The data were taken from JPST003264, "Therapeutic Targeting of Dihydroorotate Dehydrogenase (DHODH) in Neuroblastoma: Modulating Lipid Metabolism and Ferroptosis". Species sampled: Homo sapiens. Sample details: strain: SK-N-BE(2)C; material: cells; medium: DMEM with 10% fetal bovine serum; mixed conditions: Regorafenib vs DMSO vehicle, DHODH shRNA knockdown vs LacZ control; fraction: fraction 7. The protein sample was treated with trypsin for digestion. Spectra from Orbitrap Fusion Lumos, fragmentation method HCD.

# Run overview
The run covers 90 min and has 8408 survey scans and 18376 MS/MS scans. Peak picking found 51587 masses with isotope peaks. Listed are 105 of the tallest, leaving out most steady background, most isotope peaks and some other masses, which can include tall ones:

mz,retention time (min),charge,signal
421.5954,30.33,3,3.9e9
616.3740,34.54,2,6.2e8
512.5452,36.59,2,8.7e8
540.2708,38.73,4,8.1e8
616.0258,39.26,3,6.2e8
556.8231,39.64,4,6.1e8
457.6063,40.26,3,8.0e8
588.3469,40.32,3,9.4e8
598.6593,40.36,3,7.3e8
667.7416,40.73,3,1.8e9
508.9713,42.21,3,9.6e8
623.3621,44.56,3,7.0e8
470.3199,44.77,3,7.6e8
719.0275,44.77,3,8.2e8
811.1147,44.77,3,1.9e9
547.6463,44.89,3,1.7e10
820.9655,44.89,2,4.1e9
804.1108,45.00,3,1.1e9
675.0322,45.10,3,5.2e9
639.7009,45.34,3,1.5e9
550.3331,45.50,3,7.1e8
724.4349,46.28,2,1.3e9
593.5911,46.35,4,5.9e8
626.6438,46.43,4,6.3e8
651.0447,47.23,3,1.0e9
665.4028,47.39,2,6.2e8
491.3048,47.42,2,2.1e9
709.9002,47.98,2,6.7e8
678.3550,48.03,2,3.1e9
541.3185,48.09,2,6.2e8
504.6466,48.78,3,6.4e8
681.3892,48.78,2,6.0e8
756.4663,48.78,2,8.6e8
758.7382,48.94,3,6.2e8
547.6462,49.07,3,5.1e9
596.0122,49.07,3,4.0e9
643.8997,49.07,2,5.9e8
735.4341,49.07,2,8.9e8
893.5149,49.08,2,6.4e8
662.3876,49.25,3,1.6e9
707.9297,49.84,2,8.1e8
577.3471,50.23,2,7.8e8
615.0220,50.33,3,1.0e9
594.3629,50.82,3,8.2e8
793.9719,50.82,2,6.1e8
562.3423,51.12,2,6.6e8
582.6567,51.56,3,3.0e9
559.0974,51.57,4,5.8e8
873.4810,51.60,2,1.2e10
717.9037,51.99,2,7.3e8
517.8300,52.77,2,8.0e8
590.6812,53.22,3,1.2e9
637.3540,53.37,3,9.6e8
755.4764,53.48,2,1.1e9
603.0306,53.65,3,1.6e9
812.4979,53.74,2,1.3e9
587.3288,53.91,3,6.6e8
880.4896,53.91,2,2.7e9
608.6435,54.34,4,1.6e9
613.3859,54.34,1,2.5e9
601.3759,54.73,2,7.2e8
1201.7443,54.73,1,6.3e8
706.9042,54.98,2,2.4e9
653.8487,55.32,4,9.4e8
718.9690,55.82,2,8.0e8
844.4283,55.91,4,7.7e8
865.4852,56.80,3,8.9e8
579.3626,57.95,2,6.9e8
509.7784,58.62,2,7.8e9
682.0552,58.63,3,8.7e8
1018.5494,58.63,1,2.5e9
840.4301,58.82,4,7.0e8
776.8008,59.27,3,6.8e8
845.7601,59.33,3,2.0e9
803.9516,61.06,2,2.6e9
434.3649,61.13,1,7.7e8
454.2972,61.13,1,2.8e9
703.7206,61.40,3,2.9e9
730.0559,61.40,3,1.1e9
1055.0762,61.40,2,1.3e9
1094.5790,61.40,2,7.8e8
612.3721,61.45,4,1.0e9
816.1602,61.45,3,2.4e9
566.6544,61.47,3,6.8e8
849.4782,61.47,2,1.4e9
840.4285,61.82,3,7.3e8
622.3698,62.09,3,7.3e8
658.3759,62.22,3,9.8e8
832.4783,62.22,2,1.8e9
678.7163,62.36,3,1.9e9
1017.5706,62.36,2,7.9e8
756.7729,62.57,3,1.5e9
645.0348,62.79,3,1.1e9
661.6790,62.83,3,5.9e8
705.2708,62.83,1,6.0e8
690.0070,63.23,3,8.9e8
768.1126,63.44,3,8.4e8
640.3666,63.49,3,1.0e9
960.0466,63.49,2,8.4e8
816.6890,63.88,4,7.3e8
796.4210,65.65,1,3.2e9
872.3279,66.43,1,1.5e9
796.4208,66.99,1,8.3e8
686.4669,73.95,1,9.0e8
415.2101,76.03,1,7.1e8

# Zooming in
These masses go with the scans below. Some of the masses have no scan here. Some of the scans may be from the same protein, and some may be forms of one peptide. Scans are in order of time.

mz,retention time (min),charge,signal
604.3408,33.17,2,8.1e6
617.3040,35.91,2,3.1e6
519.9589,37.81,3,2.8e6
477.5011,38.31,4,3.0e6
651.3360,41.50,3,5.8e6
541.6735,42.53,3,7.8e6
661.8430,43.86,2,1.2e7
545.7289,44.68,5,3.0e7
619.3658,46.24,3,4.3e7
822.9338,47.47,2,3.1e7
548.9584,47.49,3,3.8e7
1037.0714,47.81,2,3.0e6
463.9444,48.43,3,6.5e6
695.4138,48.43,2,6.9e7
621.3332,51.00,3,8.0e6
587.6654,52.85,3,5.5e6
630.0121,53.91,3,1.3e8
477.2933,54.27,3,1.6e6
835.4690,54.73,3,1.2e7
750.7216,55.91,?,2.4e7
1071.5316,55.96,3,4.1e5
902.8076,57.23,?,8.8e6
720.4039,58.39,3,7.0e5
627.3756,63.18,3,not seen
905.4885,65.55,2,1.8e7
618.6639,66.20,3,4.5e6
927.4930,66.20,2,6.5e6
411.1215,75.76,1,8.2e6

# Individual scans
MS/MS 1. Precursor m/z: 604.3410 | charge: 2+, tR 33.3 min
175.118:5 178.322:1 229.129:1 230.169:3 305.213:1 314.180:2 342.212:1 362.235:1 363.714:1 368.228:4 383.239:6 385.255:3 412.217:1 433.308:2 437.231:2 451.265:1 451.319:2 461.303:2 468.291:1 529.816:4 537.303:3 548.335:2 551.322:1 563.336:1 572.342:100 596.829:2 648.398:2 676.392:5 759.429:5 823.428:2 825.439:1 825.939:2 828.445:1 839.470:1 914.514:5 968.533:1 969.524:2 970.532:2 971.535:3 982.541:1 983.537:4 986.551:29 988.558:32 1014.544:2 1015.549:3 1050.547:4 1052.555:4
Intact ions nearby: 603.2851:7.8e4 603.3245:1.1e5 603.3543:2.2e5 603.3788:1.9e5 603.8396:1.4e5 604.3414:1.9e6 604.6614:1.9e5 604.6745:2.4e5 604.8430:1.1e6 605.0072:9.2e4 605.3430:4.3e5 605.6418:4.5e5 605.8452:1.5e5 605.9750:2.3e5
Assigned peaks: 175.118 [y1], 385.255 [y3], 362.235 [b1], 461.303 [b2], 548.335 [b3], 676.392 [b4], 823.428 [b5], 368.228 [y3-NH3], 468.291 [y4-CH4SO], 828.445 [y7-H2O], 759.429 [b5-CH4SO], 1015.549 [b7-H2O], 433.308 [a2], 648.398 [a4], 572.342 [precursor-CH4SO++], 305.213 [whole tag]
Sequence: [+304.2071]-GVSQM[+15.9949]PLR
Confidence in the match: very likely, 90%
Source protein: Bifunctional purine biosynthesis protein ATIC (ATIC, P31939)

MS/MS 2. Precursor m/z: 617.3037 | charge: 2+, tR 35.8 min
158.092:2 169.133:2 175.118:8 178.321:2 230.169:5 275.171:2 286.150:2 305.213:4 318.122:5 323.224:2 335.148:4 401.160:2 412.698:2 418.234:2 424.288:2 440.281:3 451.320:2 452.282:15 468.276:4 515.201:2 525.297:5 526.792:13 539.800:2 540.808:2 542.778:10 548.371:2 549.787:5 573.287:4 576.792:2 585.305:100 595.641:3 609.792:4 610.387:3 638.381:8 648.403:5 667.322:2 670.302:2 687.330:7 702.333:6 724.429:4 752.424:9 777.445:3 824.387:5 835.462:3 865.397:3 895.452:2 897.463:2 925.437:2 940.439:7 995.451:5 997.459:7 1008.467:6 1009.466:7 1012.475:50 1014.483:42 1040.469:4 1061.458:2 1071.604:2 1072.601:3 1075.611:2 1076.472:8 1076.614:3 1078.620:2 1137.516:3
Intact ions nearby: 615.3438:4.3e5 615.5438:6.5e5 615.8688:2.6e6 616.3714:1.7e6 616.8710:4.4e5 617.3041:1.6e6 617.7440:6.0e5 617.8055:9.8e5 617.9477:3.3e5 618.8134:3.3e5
Assigned peaks: 175.118 [y1], 335.148 [y2], 468.276 [b1], 525.297 [b2], 638.381 [b3], 752.424 [b4], 158.092 [y1-NH3], 318.122 [y2-NH3], 702.333 [y6-CH4SO], 835.462 [b5-CH4SO], 440.281 [a1], 610.387 [a3], 724.429 [a4], 585.305 [precursor-CH4SO++], 305.213 [whole tag]
Sequence: [+304.2071]-YGLNM[+15.9949]C[+57.0215]R
Confidence in the match: very likely, 90%
Source protein: Small ribosomal subunit protein uS14 (RPS29, P62273)

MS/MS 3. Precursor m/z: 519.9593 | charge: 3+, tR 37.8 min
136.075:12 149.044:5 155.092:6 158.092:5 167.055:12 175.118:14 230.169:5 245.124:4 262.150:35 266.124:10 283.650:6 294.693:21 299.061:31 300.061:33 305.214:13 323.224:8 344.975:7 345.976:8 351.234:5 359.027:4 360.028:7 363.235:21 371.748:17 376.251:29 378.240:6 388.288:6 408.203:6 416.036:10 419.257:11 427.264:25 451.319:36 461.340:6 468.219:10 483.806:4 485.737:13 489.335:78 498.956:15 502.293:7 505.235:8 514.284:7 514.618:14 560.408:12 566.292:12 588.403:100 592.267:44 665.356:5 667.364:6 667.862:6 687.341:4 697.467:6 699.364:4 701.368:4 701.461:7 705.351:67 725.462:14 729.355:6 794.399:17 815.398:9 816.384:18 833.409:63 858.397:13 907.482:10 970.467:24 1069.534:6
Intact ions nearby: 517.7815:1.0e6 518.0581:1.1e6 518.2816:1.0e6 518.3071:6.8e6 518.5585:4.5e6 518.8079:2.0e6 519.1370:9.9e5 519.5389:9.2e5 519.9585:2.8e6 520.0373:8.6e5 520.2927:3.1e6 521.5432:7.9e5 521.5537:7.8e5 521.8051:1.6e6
Assigned peaks: 175.118 [y1], 262.150 [y2], 505.235 [y4], 592.267 [y5], 705.351 [y6], 833.409 [y7], 970.467 [y8], 485.737 [y8++], 1069.534 [y9], 376.251 [b1], 489.335 [b2], 588.403 [b3], 725.462 [b4], 363.235 [b4++], 427.264 [b5++], 483.806 [b6++], 158.092 [y1-NH3], 245.124 [y2-NH3], 687.341 [y6-H2O], 815.398 [y7-H2O], 816.384 [y7-NH3], 408.203 [y7-H2O++], 461.340 [a2], 560.408 [a3], 697.467 [a4], 514.284 [precursor-NH3+++], 266.124 [HQ internal], 305.214 [whole tag]
Sequence: [+304.2071]-ALVHQLSNESR
Confidence in the match: near certain, 99%
Source protein: Oxysterol-binding protein-related protein 3 (OSBPL3, Q9H4L5)

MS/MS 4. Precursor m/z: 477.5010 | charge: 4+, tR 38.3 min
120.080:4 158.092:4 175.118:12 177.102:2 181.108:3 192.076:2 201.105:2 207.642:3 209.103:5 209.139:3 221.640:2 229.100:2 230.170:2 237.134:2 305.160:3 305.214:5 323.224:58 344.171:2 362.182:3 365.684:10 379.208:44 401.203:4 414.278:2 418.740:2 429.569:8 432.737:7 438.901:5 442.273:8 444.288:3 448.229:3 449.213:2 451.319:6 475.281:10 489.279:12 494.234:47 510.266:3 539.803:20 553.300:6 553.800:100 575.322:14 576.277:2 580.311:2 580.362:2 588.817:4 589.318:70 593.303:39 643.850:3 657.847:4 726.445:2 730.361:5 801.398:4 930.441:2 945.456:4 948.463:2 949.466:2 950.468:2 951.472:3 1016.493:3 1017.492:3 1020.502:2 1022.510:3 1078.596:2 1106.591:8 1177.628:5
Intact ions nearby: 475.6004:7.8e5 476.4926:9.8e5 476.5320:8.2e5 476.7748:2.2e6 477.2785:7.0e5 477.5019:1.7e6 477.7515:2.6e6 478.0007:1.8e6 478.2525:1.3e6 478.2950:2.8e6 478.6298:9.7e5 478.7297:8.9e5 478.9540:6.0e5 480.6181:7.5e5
Assigned peaks: 175.118 [y1], 379.208 [y3], 494.234 [y4], 593.303 [y5], 730.361 [y6], 365.684 [y6++], 801.398 [y7], 401.203 [y7++], 930.441 [y8], 432.737 [b5++], 489.279 [b6++], 1106.591 [b7], 553.800 [b7++], 1177.628 [b8], 589.318 [b8++], 657.847 [b9++], 438.901 [b9+++], 510.266 [b11+++], 158.092 [y1-NH3], 305.160 [y2-NH3], 362.182 [y3-NH3], 576.277 [y5-NH3], 580.311 [b8-H2O++], 1078.596 [a7], 181.108 [AH-CO internal], 209.103 [AH internal], 209.139 [HV-CO internal], 237.134 [HV internal], 120.080 [imm F], 305.214 [whole tag]
Sequence: [+304.2071]-RMQGSLEAHVN[+0.9840]GFR
Confidence in the match: near certain, 99%
Source protein: FACT complex subunit SPT16 (SUPT16H, Q9Y5B9)

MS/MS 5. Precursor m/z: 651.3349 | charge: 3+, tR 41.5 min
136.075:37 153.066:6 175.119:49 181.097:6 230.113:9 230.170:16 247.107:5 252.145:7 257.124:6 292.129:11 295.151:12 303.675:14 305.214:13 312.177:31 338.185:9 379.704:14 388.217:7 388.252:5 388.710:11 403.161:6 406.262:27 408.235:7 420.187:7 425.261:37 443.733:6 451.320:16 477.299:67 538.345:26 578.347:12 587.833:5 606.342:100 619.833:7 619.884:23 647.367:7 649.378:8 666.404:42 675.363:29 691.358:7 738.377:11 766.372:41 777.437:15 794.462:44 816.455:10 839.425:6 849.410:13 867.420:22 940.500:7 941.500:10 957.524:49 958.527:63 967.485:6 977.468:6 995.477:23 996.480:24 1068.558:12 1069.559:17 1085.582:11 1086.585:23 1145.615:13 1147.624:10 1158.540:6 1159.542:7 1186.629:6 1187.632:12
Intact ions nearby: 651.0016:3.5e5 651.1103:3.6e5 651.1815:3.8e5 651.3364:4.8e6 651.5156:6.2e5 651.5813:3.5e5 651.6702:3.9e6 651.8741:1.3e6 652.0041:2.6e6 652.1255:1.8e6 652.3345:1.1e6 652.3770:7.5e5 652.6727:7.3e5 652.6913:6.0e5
Assigned peaks: 175.119 [y1], 312.177 [y2], 425.261 [y3], 538.345 [y4], 666.404 [y5], 794.462 [y6], 957.524 [y7], 1085.582 [y8], 1186.629 [y9], 406.262 [b1], 477.299 [b2], 606.342 [b3], 766.372 [b4], 867.420 [b5], 995.477 [b6], 1158.540 [b7], 295.151 [y2-NH3], 408.235 [y3-NH3], 649.378 [y5-NH3], 777.437 [y6-NH3], 940.500 [y7-NH3], 1068.558 [y8-NH3], 849.410 [b5-H2O], 977.468 [b6-H2O], 578.347 [a3], 738.377 [a4], 839.425 [a5], 967.485 [a6], 230.113 [TQ internal], 257.124 [QQ internal], 292.129 [QY internal], 420.187 [QYQ internal], 136.075 [imm Y], 305.214 [whole tag], 996.480 [b6 isotope], 1159.542 [b7 isotope]
Sequence: [+304.2071]-TAEC[+57.0215]TQYQQILHR
Confidence in the match: near certain, 99%
Source protein: Calcium-responsive transactivator (SS18L1, O75177)

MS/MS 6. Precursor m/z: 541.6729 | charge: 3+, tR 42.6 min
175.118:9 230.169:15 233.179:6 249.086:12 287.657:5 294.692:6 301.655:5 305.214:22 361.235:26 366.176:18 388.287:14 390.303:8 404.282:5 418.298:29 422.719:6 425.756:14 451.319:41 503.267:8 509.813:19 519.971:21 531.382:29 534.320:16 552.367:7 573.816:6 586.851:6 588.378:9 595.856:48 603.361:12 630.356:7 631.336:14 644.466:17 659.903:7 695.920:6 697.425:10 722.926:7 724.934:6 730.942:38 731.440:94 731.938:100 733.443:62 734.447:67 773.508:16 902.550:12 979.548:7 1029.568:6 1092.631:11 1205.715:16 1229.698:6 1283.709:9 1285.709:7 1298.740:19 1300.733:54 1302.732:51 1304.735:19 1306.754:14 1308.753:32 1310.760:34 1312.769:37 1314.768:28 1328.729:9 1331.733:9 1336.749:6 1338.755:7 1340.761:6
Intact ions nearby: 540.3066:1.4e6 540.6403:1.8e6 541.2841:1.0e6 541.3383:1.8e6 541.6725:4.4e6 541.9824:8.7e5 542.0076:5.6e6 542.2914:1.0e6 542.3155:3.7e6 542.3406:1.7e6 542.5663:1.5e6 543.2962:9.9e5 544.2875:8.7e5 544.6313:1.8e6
Assigned peaks: 451.319 [y1], 361.235 [y3++], 425.756 [y4++], 979.548 [y5], 1092.631 [y6], 1205.715 [y7], 603.361 [y7++], 418.298 [b1], 531.382 [b2], 644.466 [b3], 773.508 [b4], 902.550 [b5], 586.851 [b7++], 390.303 [a1], 305.214 [whole tag]
Sequence: [+304.2071]-ILIEENRK[+304.2071]
Confidence in the match: near certain, 99%
Source protein: Multifunctional procollagen lysine hydroxylase and glycosyltransferase LH3 (PLOD3, O60568)

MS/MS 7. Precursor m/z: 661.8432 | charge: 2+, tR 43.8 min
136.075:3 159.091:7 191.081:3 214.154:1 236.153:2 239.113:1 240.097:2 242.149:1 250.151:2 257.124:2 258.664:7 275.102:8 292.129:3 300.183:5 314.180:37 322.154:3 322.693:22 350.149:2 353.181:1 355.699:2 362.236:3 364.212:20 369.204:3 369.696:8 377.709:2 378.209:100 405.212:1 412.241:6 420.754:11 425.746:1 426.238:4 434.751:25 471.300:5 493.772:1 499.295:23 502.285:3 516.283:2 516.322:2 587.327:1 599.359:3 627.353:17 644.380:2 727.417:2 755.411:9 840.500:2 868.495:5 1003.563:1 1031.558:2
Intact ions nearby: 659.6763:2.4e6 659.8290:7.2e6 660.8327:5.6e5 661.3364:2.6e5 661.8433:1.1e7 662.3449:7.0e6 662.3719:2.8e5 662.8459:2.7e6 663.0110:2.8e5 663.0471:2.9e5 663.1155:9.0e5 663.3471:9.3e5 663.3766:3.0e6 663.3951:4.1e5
Assigned peaks: 292.129 [y2], 362.236 [b1], 499.295 [b2], 627.353 [b3], 755.411 [b4], 378.209 [b4++], 868.495 [b5], 434.751 [b5++], 1031.558 [b6], 516.283 [b6++], 369.204 [b4-H2O++], 369.696 [b4-NH3++], 425.746 [b5-H2O++], 426.238 [b5-NH3++], 471.300 [a2], 599.359 [a3], 727.417 [a4], 840.500 [a5], 1003.563 [a6], 214.154 [QL-CO internal], 242.149 [QL internal], 257.124 [QQ internal], 322.154 [YW-CO internal], 350.149 [YW internal], 405.212 [QLY internal], 136.075 [imm Y], 159.091 [imm W]
Sequence: [+304.2071]-GHQQLYWS
Confidence in the match: near certain, 98%
Source protein: Small ribosomal subunit protein uS14 (RPS29, P62273)

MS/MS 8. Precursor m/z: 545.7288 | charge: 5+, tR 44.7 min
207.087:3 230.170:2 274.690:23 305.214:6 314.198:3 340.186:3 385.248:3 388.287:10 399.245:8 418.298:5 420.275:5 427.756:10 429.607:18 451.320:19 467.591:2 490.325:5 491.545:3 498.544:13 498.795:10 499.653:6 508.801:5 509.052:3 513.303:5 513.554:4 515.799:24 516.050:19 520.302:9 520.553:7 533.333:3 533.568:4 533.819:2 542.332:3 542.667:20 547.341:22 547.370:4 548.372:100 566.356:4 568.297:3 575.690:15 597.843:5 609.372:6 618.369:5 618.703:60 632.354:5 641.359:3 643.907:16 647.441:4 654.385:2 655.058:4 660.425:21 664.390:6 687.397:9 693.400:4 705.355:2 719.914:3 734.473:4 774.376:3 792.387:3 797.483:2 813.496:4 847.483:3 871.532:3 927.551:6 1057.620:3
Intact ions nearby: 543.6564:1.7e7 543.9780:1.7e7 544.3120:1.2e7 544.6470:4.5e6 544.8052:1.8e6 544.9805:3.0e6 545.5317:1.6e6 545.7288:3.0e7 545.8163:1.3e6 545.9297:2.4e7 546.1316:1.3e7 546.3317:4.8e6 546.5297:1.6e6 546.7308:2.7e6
Assigned peaks: 451.320 [y1], 548.372 [y2], 274.690 [y2++], 647.441 [y3], 734.473 [y4], 871.532 [y5], 719.914 [y10++], 418.298 [b1], 547.341 [b2], 660.425 [b3], 797.483 [b4], 399.245 [b4++], 427.756 [b5++], 643.907 [b6++], 429.607 [b6+++], 499.653 [b8+++], 813.496 [b9++], 542.667 [b9+++], 575.690 [b10+++], 927.551 [b11++], 618.703 [b11+++], 664.390 [b12+++], 693.400 [b13+++], 340.186 [PIE internal], 568.297 [PIEVE internal], 705.355 [PIEVEH internal], 305.214 [whole tag]
Sequence: [+304.2071]-IELHGK[+304.2071]PIEVEHSVPK[+304.2071]
Confidence in the match: near certain, 99%
Source protein: Insulin-like growth factor 2 mRNA-binding protein 3 (IGF2BP3, O00425)

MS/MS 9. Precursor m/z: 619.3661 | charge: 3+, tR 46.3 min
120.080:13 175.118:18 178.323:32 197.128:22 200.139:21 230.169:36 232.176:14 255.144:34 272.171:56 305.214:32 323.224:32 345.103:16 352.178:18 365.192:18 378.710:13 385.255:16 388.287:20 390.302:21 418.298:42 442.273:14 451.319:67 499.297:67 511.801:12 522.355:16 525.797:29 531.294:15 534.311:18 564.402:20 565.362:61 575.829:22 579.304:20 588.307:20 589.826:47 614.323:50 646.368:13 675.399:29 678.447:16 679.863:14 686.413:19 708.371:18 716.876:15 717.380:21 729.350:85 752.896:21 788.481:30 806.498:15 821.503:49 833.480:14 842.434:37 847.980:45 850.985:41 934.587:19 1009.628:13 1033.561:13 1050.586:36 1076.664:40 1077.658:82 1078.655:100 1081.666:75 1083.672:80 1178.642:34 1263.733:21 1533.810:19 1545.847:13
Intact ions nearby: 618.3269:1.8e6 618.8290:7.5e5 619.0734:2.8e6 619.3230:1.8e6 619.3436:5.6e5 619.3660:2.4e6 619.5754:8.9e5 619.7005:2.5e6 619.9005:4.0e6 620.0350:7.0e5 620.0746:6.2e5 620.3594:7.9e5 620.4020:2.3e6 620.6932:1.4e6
Assigned peaks: 451.319 [y1], 565.362 [y2], 678.447 [y3], 806.498 [y4], 1050.586 [b6], 525.797 [b6++], 1178.642 [b7], 589.826 [b7++], 646.368 [b8++], 686.413 [b3-NH3], 833.480 [b4-NH3], 1033.561 [b6-NH3], 120.080 [imm F], 305.214 [whole tag]
Sequence: [+304.2071]-RIEFAEQINK[+304.2071]
Confidence in the match: very likely, 90%
Source protein: Pinin (PNN, Q9H307)

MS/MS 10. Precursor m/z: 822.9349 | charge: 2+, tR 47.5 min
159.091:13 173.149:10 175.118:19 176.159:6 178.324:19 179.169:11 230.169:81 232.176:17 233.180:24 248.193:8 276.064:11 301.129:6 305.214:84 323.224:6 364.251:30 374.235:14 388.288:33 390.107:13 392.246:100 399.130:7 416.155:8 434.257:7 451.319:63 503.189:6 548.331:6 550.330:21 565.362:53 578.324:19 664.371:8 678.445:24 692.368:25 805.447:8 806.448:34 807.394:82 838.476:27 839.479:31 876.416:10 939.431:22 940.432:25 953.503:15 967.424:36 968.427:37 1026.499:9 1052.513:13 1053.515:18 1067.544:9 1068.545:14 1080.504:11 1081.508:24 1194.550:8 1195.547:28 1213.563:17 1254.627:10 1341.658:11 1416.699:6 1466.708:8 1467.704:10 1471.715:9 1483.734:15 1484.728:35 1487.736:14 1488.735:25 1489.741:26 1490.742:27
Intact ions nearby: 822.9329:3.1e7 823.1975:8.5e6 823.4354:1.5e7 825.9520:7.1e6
Assigned peaks: 451.319 [y1], 565.362 [y2], 678.445 [y3], 838.476 [y4], 953.503 [y5], 1067.544 [y6], 392.246 [b1], 578.324 [b2], 692.368 [b3], 807.394 [b4], 967.424 [b5], 1080.504 [b6], 1194.550 [b7], 548.331 [y2-NH3], 364.251 [a1], 550.330 [a2], 664.371 [a3], 939.431 [a5], 1052.513 [a6], 390.107 [NDC[+57.0215] internal], 416.155 [WND internal], 503.189 [NDC[+57.0215]L internal], 159.091 [imm W], 305.214 [whole tag], 940.432 [a5 isotope], 968.427 [b5 isotope]
Sequence: [+304.2071]-SWNDC[+57.0215]LNK[+304.2071]
Confidence in the match: near certain, 99%
Source protein: FACT complex subunit SPT16 (SUPT16H, Q9Y5B9)

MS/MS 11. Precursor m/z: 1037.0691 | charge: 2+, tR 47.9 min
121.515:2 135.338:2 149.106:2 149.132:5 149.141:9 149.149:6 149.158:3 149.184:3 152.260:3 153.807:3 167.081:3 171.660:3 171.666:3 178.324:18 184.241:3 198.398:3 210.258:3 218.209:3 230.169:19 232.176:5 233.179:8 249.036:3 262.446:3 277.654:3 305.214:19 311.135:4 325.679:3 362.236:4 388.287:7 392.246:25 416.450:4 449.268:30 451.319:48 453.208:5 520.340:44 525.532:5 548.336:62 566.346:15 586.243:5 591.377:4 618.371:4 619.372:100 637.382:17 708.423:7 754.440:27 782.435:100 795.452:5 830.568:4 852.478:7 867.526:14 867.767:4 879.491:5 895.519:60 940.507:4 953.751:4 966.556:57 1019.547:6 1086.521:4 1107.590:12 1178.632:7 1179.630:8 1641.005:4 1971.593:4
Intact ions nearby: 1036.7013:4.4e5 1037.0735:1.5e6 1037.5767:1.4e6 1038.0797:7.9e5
Assigned peaks: 451.319 [y1], 566.346 [y2], 637.382 [y3], 708.423 [y4], 795.452 [y5], 852.478 [y6], 1107.590 [y9], 1178.632 [y10], 392.246 [b1], 449.268 [b2], 548.336 [b3], 619.372 [b4], 782.435 [b5], 895.519 [b6], 966.556 [b7], 520.340 [a3], 591.377 [a4], 754.440 [a5], 867.526 [a6], 305.214 [whole tag], 1179.630 [y10 isotope]
Sequence: [+304.2071]-SGVAYIAAPSGSAADK[+304.2071]
Confidence in the match: very likely, 90%
Source protein: Bifunctional purine biosynthesis protein ATIC (ATIC, P31939)

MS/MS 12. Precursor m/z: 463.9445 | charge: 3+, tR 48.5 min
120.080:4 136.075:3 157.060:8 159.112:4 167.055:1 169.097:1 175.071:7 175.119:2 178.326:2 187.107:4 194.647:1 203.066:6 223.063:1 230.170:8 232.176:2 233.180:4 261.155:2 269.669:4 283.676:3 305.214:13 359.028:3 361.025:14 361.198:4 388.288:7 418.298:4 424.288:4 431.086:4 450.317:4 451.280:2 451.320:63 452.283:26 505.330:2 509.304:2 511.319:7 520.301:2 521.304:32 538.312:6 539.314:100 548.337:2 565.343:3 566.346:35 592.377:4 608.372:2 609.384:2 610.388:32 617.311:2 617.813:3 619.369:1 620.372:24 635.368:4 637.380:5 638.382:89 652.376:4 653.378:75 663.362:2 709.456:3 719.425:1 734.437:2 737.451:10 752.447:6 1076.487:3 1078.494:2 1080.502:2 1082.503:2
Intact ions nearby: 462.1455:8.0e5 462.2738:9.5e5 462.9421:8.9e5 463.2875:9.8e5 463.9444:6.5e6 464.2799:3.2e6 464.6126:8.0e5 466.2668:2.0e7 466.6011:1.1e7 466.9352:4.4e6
Assigned peaks: 451.320 [y1], 566.346 [y2], 283.676 [y2++], 653.378 [y3], 752.447 [y4], 452.283 [b1], 539.314 [b2], 638.382 [b3], 737.451 [b4], 548.337 [y2-H2O], 635.368 [y3-H2O], 734.437 [y4-H2O], 521.304 [b2-H2O], 620.372 [b3-H2O], 424.288 [a1], 511.319 [a2], 610.388 [a3], 709.456 [a4], 159.112 [SV-CO internal], 169.097 [SV-H2O internal], 175.071 [SD-CO internal], 187.107 [SV internal], 203.066 [SD internal], 120.080 [imm F], 305.214 [whole tag]
Sequence: [+304.2071]-FSVVSDK[+304.2071]
Confidence in the match: near certain, 99%
Source protein: FACT complex subunit SPT16 (SUPT16H, Q9Y5B9)

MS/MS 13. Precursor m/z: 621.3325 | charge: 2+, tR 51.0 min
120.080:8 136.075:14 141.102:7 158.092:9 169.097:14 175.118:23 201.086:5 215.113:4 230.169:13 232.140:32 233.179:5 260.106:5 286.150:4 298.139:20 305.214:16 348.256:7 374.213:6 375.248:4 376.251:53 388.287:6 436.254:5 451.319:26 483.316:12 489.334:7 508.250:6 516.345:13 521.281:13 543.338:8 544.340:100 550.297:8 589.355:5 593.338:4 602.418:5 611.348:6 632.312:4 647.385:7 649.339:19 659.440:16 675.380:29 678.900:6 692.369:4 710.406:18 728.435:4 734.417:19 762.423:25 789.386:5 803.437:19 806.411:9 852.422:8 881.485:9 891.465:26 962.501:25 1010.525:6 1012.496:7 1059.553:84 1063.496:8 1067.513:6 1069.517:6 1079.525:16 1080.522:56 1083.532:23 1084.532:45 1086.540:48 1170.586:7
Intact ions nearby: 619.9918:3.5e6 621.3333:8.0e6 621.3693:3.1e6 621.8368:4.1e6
Assigned peaks: 175.118 [y1], 232.140 [y2], 508.250 [y4], 692.369 [y6], 806.411 [y7], 436.254 [b1], 550.297 [b2], 734.417 [b4], 881.485 [b5], 1010.525 [b6], 158.092 [y1-NH3], 215.113 [y2-NH3], 789.386 [y7-NH3], 593.338 [a3], 120.080 [imm F], 305.214 [whole tag]
Sequence: [+304.2071]-MNALFEGR
Confidence in the match: very likely, 90%
Source protein: Pinin (PNN, Q9H307)
Probable co-eluting peptide: [+304.2071]-APAMQPAEIQFAQR (3+, m/z 621.33): 374.213 [y3], 521.281 [y4], 544.340 [b3], 649.339 [y5], 675.380 [b4], 762.423 [y6], 803.437 [b5], 891.465 [y7], 962.501 [y8], 1059.553 [y9]

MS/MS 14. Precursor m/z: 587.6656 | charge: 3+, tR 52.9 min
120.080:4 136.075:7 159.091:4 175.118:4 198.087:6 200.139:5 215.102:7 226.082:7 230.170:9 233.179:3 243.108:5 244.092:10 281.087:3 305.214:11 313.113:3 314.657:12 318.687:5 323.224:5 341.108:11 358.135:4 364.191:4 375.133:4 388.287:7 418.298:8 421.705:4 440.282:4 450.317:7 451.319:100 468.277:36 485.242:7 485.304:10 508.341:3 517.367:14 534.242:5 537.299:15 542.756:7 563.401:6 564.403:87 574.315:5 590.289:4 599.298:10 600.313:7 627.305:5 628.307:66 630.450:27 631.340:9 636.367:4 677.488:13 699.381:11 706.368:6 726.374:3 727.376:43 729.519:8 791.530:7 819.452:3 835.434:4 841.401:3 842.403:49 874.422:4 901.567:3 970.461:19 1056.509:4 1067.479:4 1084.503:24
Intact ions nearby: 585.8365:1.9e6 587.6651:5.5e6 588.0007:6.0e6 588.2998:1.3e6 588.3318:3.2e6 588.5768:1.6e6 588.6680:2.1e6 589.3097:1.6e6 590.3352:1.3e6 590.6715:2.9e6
Assigned peaks: 451.319 [y1], 564.403 [y2], 677.488 [y3], 791.530 [y4], 468.277 [b1], 628.307 [b2], 727.376 [b3], 842.403 [b4], 970.461 [b5], 1084.503 [b6], 1067.479 [b6-NH3], 440.282 [a1], 600.313 [a2], 699.381 [a3], 1056.509 [a6], 215.102 [VD internal], 243.108 [QN internal], 244.092 [DQ internal], 358.135 [DQN internal], 375.133 [C[+57.0215]VD internal], 136.075 [imm Y], 305.214 [whole tag]
Sequence: [+304.2071]-YC[+57.0215]VDQNLLK[+304.2071]
Confidence in the match: near certain, 99%
Source protein: Thimet oligopeptidase (THOP1, P52888)

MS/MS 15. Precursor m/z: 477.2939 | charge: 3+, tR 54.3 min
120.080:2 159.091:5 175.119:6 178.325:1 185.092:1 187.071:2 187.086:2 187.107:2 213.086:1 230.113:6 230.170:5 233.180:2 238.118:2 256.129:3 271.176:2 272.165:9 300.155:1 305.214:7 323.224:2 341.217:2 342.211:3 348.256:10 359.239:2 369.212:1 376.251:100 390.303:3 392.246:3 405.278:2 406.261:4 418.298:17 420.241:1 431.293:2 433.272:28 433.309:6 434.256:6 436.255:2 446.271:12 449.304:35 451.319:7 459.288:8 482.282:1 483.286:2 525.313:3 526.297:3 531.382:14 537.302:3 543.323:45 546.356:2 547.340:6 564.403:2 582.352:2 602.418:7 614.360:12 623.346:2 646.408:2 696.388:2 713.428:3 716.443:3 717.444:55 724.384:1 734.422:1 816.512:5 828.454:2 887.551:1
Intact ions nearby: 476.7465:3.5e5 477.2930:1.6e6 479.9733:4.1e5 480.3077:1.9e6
Assigned peaks: 175.119 [y1], 359.239 [y3], 446.271 [y4], 543.323 [y5], 272.165 [y5++], 614.360 [y6], 713.428 [y7], 828.454 [y8], 418.298 [b1], 531.382 [b2], 602.418 [b3], 717.444 [b4], 816.512 [b5], 887.551 [b6], 271.176 [y2-NH3], 342.211 [y3-NH3], 525.313 [y5-H2O], 526.297 [y5-NH3], 390.303 [a1], 185.092 [PS internal], 187.071 [AD internal], 238.118 [APS-H2O internal], 256.129 [APS internal], 300.155 [IAD internal], 369.212 [PSAI internal], 305.214 [whole tag]
Sequence: [+304.2071]-LIADVAPSAIR
Confidence in the match: near certain, 99%
Source protein: Flap endonuclease 1 (FEN1, P39748)

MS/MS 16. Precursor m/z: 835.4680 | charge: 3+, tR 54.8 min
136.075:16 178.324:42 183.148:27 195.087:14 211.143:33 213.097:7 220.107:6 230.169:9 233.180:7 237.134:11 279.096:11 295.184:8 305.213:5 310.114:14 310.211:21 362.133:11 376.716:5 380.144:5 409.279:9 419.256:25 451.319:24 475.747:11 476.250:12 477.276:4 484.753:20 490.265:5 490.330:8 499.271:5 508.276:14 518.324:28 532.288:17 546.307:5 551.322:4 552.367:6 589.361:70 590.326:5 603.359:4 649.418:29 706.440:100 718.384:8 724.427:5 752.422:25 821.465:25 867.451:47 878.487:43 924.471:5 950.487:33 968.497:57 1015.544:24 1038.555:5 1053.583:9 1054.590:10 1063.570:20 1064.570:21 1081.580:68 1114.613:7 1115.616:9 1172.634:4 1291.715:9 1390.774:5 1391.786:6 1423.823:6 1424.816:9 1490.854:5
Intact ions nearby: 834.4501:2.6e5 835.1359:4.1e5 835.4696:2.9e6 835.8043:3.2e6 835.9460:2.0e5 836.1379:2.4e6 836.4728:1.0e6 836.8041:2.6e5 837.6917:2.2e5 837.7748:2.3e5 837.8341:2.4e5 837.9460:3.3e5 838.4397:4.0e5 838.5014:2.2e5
Assigned peaks: 451.319 [y1], 552.367 [y2], 649.418 [y3], 706.440 [y4], 821.465 [y5], 878.487 [y6], 1015.544 [y7], 508.276 [y7++], 1114.613 [y8], 1423.823 [y11], 419.256 [b1], 518.324 [b2], 589.361 [b3], 752.422 [b4], 867.451 [b5], 968.497 [b6], 1081.580 [b7], 1291.715 [b9], 1390.774 [b10], 499.271 [y7-H2O++], 950.487 [b6-H2O], 1063.570 [b7-H2O], 490.330 [a2], 724.427 [a4], 1053.583 [a7], 183.148 [LP-CO internal], 195.087 [HG internal], 211.143 [LP internal], 237.134 [VH internal], 279.096 [YD internal], 310.114 [HGN[+0.9840] internal], 310.211 [PIV internal], 362.133 [YDT-H2O internal], 380.144 [YDT internal], 409.279 [PIVV internal], 603.359 [PIVVHG internal], 136.075 [imm Y], 305.213 [whole tag], 1054.590 [a7 isotope], 1064.570 [b7-H2O isotope], 1115.616 [y8 isotope], 1391.786 [b10 isotope], 1424.816 [y11 isotope]
Sequence: [+304.2071]-NVAYDTLPIVVHGN[+0.9840]GPTK[+304.2071]
Confidence in the match: near certain, 99%
Source protein: Multifunctional procollagen lysine hydroxylase and glycosyltransferase LH3 (PLOD3, O60568)

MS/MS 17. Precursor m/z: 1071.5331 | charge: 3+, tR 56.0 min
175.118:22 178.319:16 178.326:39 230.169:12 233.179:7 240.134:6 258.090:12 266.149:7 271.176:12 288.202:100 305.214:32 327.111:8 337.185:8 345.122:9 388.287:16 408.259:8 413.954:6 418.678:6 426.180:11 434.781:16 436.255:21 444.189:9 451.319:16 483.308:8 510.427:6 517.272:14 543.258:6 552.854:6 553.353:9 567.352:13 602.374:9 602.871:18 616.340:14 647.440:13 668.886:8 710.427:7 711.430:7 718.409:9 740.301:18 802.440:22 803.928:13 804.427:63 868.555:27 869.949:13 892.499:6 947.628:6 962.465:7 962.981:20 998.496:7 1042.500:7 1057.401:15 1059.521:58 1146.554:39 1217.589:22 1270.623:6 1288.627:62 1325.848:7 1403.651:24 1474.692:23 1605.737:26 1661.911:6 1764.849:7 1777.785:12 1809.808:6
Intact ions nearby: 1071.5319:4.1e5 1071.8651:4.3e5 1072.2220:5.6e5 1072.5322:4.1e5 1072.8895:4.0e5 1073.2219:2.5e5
Assigned peaks: 175.118 [y1], 288.202 [y2], 517.272 [y4], 616.340 [y5], 802.440 [y7], 962.465 [y8], 1059.521 [y9], 1146.554 [y10], 1217.589 [y11], 1288.627 [y12], 1403.651 [y13], 1474.692 [y14], 1605.737 [y15], 1777.785 [y17], 436.255 [b1], 868.555 [b2], 434.781 [b2++], 483.308 [b3++], 567.352 [b5++], 602.871 [b6++], 718.409 [b8++], 804.427 [b10++], 869.949 [b11++], 962.981 [b13++], 998.496 [b14++], 271.176 [y2-NH3], 1042.500 [y9-NH3], 1270.623 [y12-H2O], 408.259 [a1], 240.134 [PAA internal], 258.090 [PC[+57.0215] internal], 266.149 [PPA internal], 327.111 [SPC[+57.0215]-H2O internal], 337.185 [PPAA internal], 345.122 [SPC[+57.0215] internal], 444.189 [PC[+57.0215]SV internal], 543.258 [PC[+57.0215]SVV internal], 305.214 [whole tag]
Sequence: [+304.2071]-MK[+304.2071]PPAAC[+57.0215]AGDMADAASPC[+57.0215]SVVNDLR
Confidence in the match: near certain, 99%
Source protein: Thimet oligopeptidase (THOP1, P52888)

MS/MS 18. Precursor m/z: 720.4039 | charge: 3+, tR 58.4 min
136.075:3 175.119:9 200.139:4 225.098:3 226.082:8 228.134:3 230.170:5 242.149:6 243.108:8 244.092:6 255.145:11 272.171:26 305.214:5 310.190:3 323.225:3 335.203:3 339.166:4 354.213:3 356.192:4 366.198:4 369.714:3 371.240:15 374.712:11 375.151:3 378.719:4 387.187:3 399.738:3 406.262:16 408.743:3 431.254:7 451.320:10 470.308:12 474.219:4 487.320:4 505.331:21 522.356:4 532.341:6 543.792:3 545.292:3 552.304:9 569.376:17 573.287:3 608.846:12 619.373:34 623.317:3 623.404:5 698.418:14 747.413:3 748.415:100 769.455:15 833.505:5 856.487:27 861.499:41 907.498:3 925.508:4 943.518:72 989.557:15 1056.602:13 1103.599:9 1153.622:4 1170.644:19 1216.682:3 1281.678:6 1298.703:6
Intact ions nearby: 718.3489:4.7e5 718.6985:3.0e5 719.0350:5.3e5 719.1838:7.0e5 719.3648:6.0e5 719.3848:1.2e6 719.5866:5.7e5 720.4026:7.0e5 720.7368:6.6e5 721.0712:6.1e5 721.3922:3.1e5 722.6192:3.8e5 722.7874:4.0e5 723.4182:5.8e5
Assigned peaks: 175.119 [y1], 272.171 [y2], 371.240 [y3], 470.308 [y4], 569.376 [y5], 698.418 [y6], 769.455 [y7], 856.487 [y8], 943.518 [y9], 1056.602 [y10], 1170.644 [y11], 1298.703 [y12], 406.262 [b1], 505.331 [b2], 619.373 [b3], 748.415 [b4], 861.499 [b5], 989.557 [b6], 1103.599 [b7], 1216.682 [b8], 255.145 [y2-NH3], 354.213 [y3-NH3], 925.508 [y9-H2O], 1153.622 [y11-NH3], 1281.678 [y12-NH3], 487.320 [b2-H2O], 833.505 [a5], 200.139 [NL-CO internal], 226.082 [NE-H2O internal], 228.134 [NL internal], 242.149 [LQ internal], 243.108 [QN internal], 244.092 [NE internal], 356.192 [LQN internal], 375.151 [SSAE internal], 387.187 [SAEV internal], 305.214 [whole tag]
Sequence: [+304.2071]-TVNELQNLSSAEVVVPR
Confidence in the match: near certain, 99%
Source protein: Insulin-like growth factor 2 mRNA-binding protein 3 (IGF2BP3, O00425)

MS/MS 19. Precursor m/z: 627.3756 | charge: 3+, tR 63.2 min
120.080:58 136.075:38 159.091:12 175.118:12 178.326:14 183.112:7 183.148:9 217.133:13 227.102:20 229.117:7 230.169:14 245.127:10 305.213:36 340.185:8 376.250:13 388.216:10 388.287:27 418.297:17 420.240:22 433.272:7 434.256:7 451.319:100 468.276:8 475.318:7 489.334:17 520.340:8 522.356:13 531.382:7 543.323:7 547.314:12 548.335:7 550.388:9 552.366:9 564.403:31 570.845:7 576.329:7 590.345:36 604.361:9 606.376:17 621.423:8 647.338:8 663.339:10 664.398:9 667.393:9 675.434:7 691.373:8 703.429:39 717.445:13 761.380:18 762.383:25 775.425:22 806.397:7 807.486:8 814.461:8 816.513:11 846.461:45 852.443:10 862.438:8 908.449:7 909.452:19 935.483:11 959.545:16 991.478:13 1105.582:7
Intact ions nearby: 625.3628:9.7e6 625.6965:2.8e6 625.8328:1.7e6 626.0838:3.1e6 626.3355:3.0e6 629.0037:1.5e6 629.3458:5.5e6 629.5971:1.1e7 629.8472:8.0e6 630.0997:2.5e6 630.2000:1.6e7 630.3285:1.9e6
Assigned peaks: no assignments
Sequence: unknown

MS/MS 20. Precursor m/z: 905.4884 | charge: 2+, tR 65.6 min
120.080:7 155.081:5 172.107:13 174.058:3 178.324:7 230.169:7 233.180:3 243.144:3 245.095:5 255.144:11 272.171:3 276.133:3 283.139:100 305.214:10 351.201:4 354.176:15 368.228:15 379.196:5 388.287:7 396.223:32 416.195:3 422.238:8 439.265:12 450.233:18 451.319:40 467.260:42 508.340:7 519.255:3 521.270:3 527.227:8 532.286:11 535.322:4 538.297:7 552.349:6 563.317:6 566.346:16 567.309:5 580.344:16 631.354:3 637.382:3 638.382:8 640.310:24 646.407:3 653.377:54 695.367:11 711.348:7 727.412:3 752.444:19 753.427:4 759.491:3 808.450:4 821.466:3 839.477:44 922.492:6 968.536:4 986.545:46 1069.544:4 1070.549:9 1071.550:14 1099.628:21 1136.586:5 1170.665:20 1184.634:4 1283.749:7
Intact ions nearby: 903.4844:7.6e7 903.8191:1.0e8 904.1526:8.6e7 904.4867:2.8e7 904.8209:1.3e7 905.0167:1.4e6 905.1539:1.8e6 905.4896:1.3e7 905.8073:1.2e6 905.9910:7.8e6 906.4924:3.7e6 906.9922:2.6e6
Assigned peaks: 451.319 [y1], 566.346 [y2], 653.377 [y3], 752.444 [y4], 839.477 [y5], 986.545 [y6], 1099.628 [y7], 1170.665 [y8], 1283.749 [y9], 174.058 [b1], 245.095 [b2], 527.227 [b5], 640.310 [b6], 711.348 [b7], 821.466 [y5-H2O], 968.536 [y6-H2O], 155.081 [PG internal], 283.139 [PGQ internal], 354.176 [APGQ internal], 396.223 [PGQL internal], 467.260 [PGQLA internal], 580.344 [PGQLAL internal], 120.080 [imm F], 305.214 [whole tag]
Sequence: [+42.0106]-MAPGQLALFSVSDK[+304.2071]
Confidence in the match: near certain, 99%
Source protein: Bifunctional purine biosynthesis protein ATIC (ATIC, P31939)

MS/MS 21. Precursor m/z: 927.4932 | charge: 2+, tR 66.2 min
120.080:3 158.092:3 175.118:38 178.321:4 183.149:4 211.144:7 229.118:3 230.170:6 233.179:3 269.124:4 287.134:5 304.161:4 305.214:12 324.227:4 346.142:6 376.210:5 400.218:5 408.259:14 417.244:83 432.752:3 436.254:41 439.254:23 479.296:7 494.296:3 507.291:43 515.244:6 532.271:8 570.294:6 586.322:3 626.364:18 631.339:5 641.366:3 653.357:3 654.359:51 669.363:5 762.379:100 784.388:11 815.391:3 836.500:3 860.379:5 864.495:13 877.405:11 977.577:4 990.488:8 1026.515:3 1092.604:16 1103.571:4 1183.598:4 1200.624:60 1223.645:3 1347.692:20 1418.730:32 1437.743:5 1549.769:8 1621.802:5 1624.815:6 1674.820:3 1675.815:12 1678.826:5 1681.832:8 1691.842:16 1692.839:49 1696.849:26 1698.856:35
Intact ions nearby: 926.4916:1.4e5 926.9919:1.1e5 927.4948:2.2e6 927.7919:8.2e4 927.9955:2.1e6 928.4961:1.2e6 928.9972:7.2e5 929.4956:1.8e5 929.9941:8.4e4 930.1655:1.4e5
Assigned peaks: 175.118 [y1], 304.161 [y2], 417.244 [y3], 532.271 [y4], 631.339 [y5], 762.379 [y6], 877.405 [y7], 990.488 [y8], 1103.571 [y9], 1200.624 [y10], 1347.692 [y11], 1418.730 [y12], 436.254 [b1], 507.291 [b2], 654.359 [b3], 864.495 [b5], 977.577 [b6], 1092.604 [b7], 1223.645 [b8], 1437.743 [b10], 158.092 [y1-NH3], 287.134 [y2-NH3], 400.218 [y3-NH3], 515.244 [y4-NH3], 860.379 [y7-NH3], 1183.598 [y10-NH3], 408.259 [a1], 479.296 [a2], 626.364 [a3], 836.500 [a5], 183.149 [PL-CO internal], 211.144 [PL internal], 229.118 [LD internal], 324.227 [PLL internal], 346.142 [DMV internal], 439.254 [PLLD internal], 570.294 [PLLDM internal], 669.363 [PLLDMV internal], 120.080 [imm F], 305.214 [whole tag]
Sequence: [+304.2071]-MAFPLLDMVDLER
Confidence in the match: near certain, 99%
Source protein: Haloacid dehalogenase-like hydrolase domain-containing 5 (HDHD5, Q9BXW7)

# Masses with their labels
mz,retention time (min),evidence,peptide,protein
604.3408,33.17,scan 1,[+304.2071]-GVSQM[+15.9949]PLR,ATIC
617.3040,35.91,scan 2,[+304.2071]-YGLNM[+15.9949]C[+57.0215]R,RPS29
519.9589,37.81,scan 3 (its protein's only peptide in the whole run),[+304.2071]-ALVHQLSNESR,OSBPL3 (rests on one peptide)
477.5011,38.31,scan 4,[+304.2071]-RMQGSLEAHVN[+0.9840]GFR,SUPT16H
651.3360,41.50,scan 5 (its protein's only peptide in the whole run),[+304.2071]-TAEC[+57.0215]TQYQQILHR,SS18L1 (rests on one peptide)
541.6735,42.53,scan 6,[+304.2071]-ILIEENRK[+304.2071],PLOD3
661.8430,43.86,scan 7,[+304.2071]-GHQQLYWS,RPS29
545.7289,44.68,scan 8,[+304.2071]-IELHGK[+304.2071]PIEVEHSVPK[+304.2071],IGF2BP3
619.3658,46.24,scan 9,[+304.2071]-RIEFAEQINK[+304.2071],PNN
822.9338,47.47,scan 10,[+304.2071]-SWNDC[+57.0215]LNK[+304.2071],SUPT16H
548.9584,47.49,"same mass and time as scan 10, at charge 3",[+304.2071]-SWNDC[+57.0215]LNK[+304.2071],SUPT16H
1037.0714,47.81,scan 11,[+304.2071]-SGVAYIAAPSGSAADK[+304.2071],ATIC
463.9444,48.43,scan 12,[+304.2071]-FSVVSDK[+304.2071],SUPT16H
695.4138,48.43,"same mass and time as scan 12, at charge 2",[+304.2071]-FSVVSDK[+304.2071],SUPT16H
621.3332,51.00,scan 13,[+304.2071]-MNALFEGR,PNN
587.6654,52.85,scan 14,[+304.2071]-YC[+57.0215]VDQNLLK[+304.2071],THOP1
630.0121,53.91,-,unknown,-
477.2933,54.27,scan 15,[+304.2071]-LIADVAPSAIR,FEN1
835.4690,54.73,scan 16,[+304.2071]-NVAYDTLPIVVHGN[+0.9840]GPTK[+304.2071],PLOD3
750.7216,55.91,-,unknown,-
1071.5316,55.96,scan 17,[+304.2071]-MK[+304.2071]PPAAC[+57.0215]AGDMADAASPC[+57.0215]SVVNDLR,THOP1
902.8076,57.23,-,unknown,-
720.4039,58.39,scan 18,[+304.2071]-TVNELQNLSSAEVVVPR,IGF2BP3
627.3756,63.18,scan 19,unknown,-
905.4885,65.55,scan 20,[+42.0106]-MAPGQLALFSVSDK[+304.2071],ATIC
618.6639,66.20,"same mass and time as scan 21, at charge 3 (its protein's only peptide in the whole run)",[+304.2071]-MAFPLLDMVDLER,HDHD5 (rests on one peptide)
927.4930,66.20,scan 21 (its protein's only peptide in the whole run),[+304.2071]-MAFPLLDMVDLER,HDHD5 (rests on one peptide)
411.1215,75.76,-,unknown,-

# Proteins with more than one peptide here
- Scans 1, 11 and 20: 3 peptides of Bifunctional purine biosynthesis protein ATIC (ATIC, P31939). These scans cover residues 1-14, 200-207 and 554-569 of its 592 residues.
- Scans 2 and 7: 2 peptides of Small ribosomal subunit protein uS14 (RPS29, P62273). These scans cover residues 2-9 and 34-40 of its 56 residues.
- Scans 4, 10 and 12: 3 peptides of FACT complex subunit SPT16 (SUPT16H, Q9Y5B9). These scans cover residues 149-156, 257-263 and 675-688 of its 1047 residues.
- Scans 6 and 16: 2 peptides of Multifunctional procollagen lysine hydroxylase and glycosyltransferase LH3 (PLOD3, O60568). These scans cover residues 242-259 and 405-412 of its 738 residues.
- Scans 8 and 18: 2 peptides of Insulin-like growth factor 2 mRNA-binding protein 3 (IGF2BP3, O00425). These scans cover residues 61-76 and 509-525 of its 579 residues.
- Scans 9 and 13: 2 peptides of Pinin (PNN, Q9H307). These scans cover residues 263-280 of its 717 residues.
- Scans 14 and 17: 2 peptides of Thimet oligopeptidase (THOP1, P52888). These scans cover residues 1-25 and 349-357 of its 689 residues.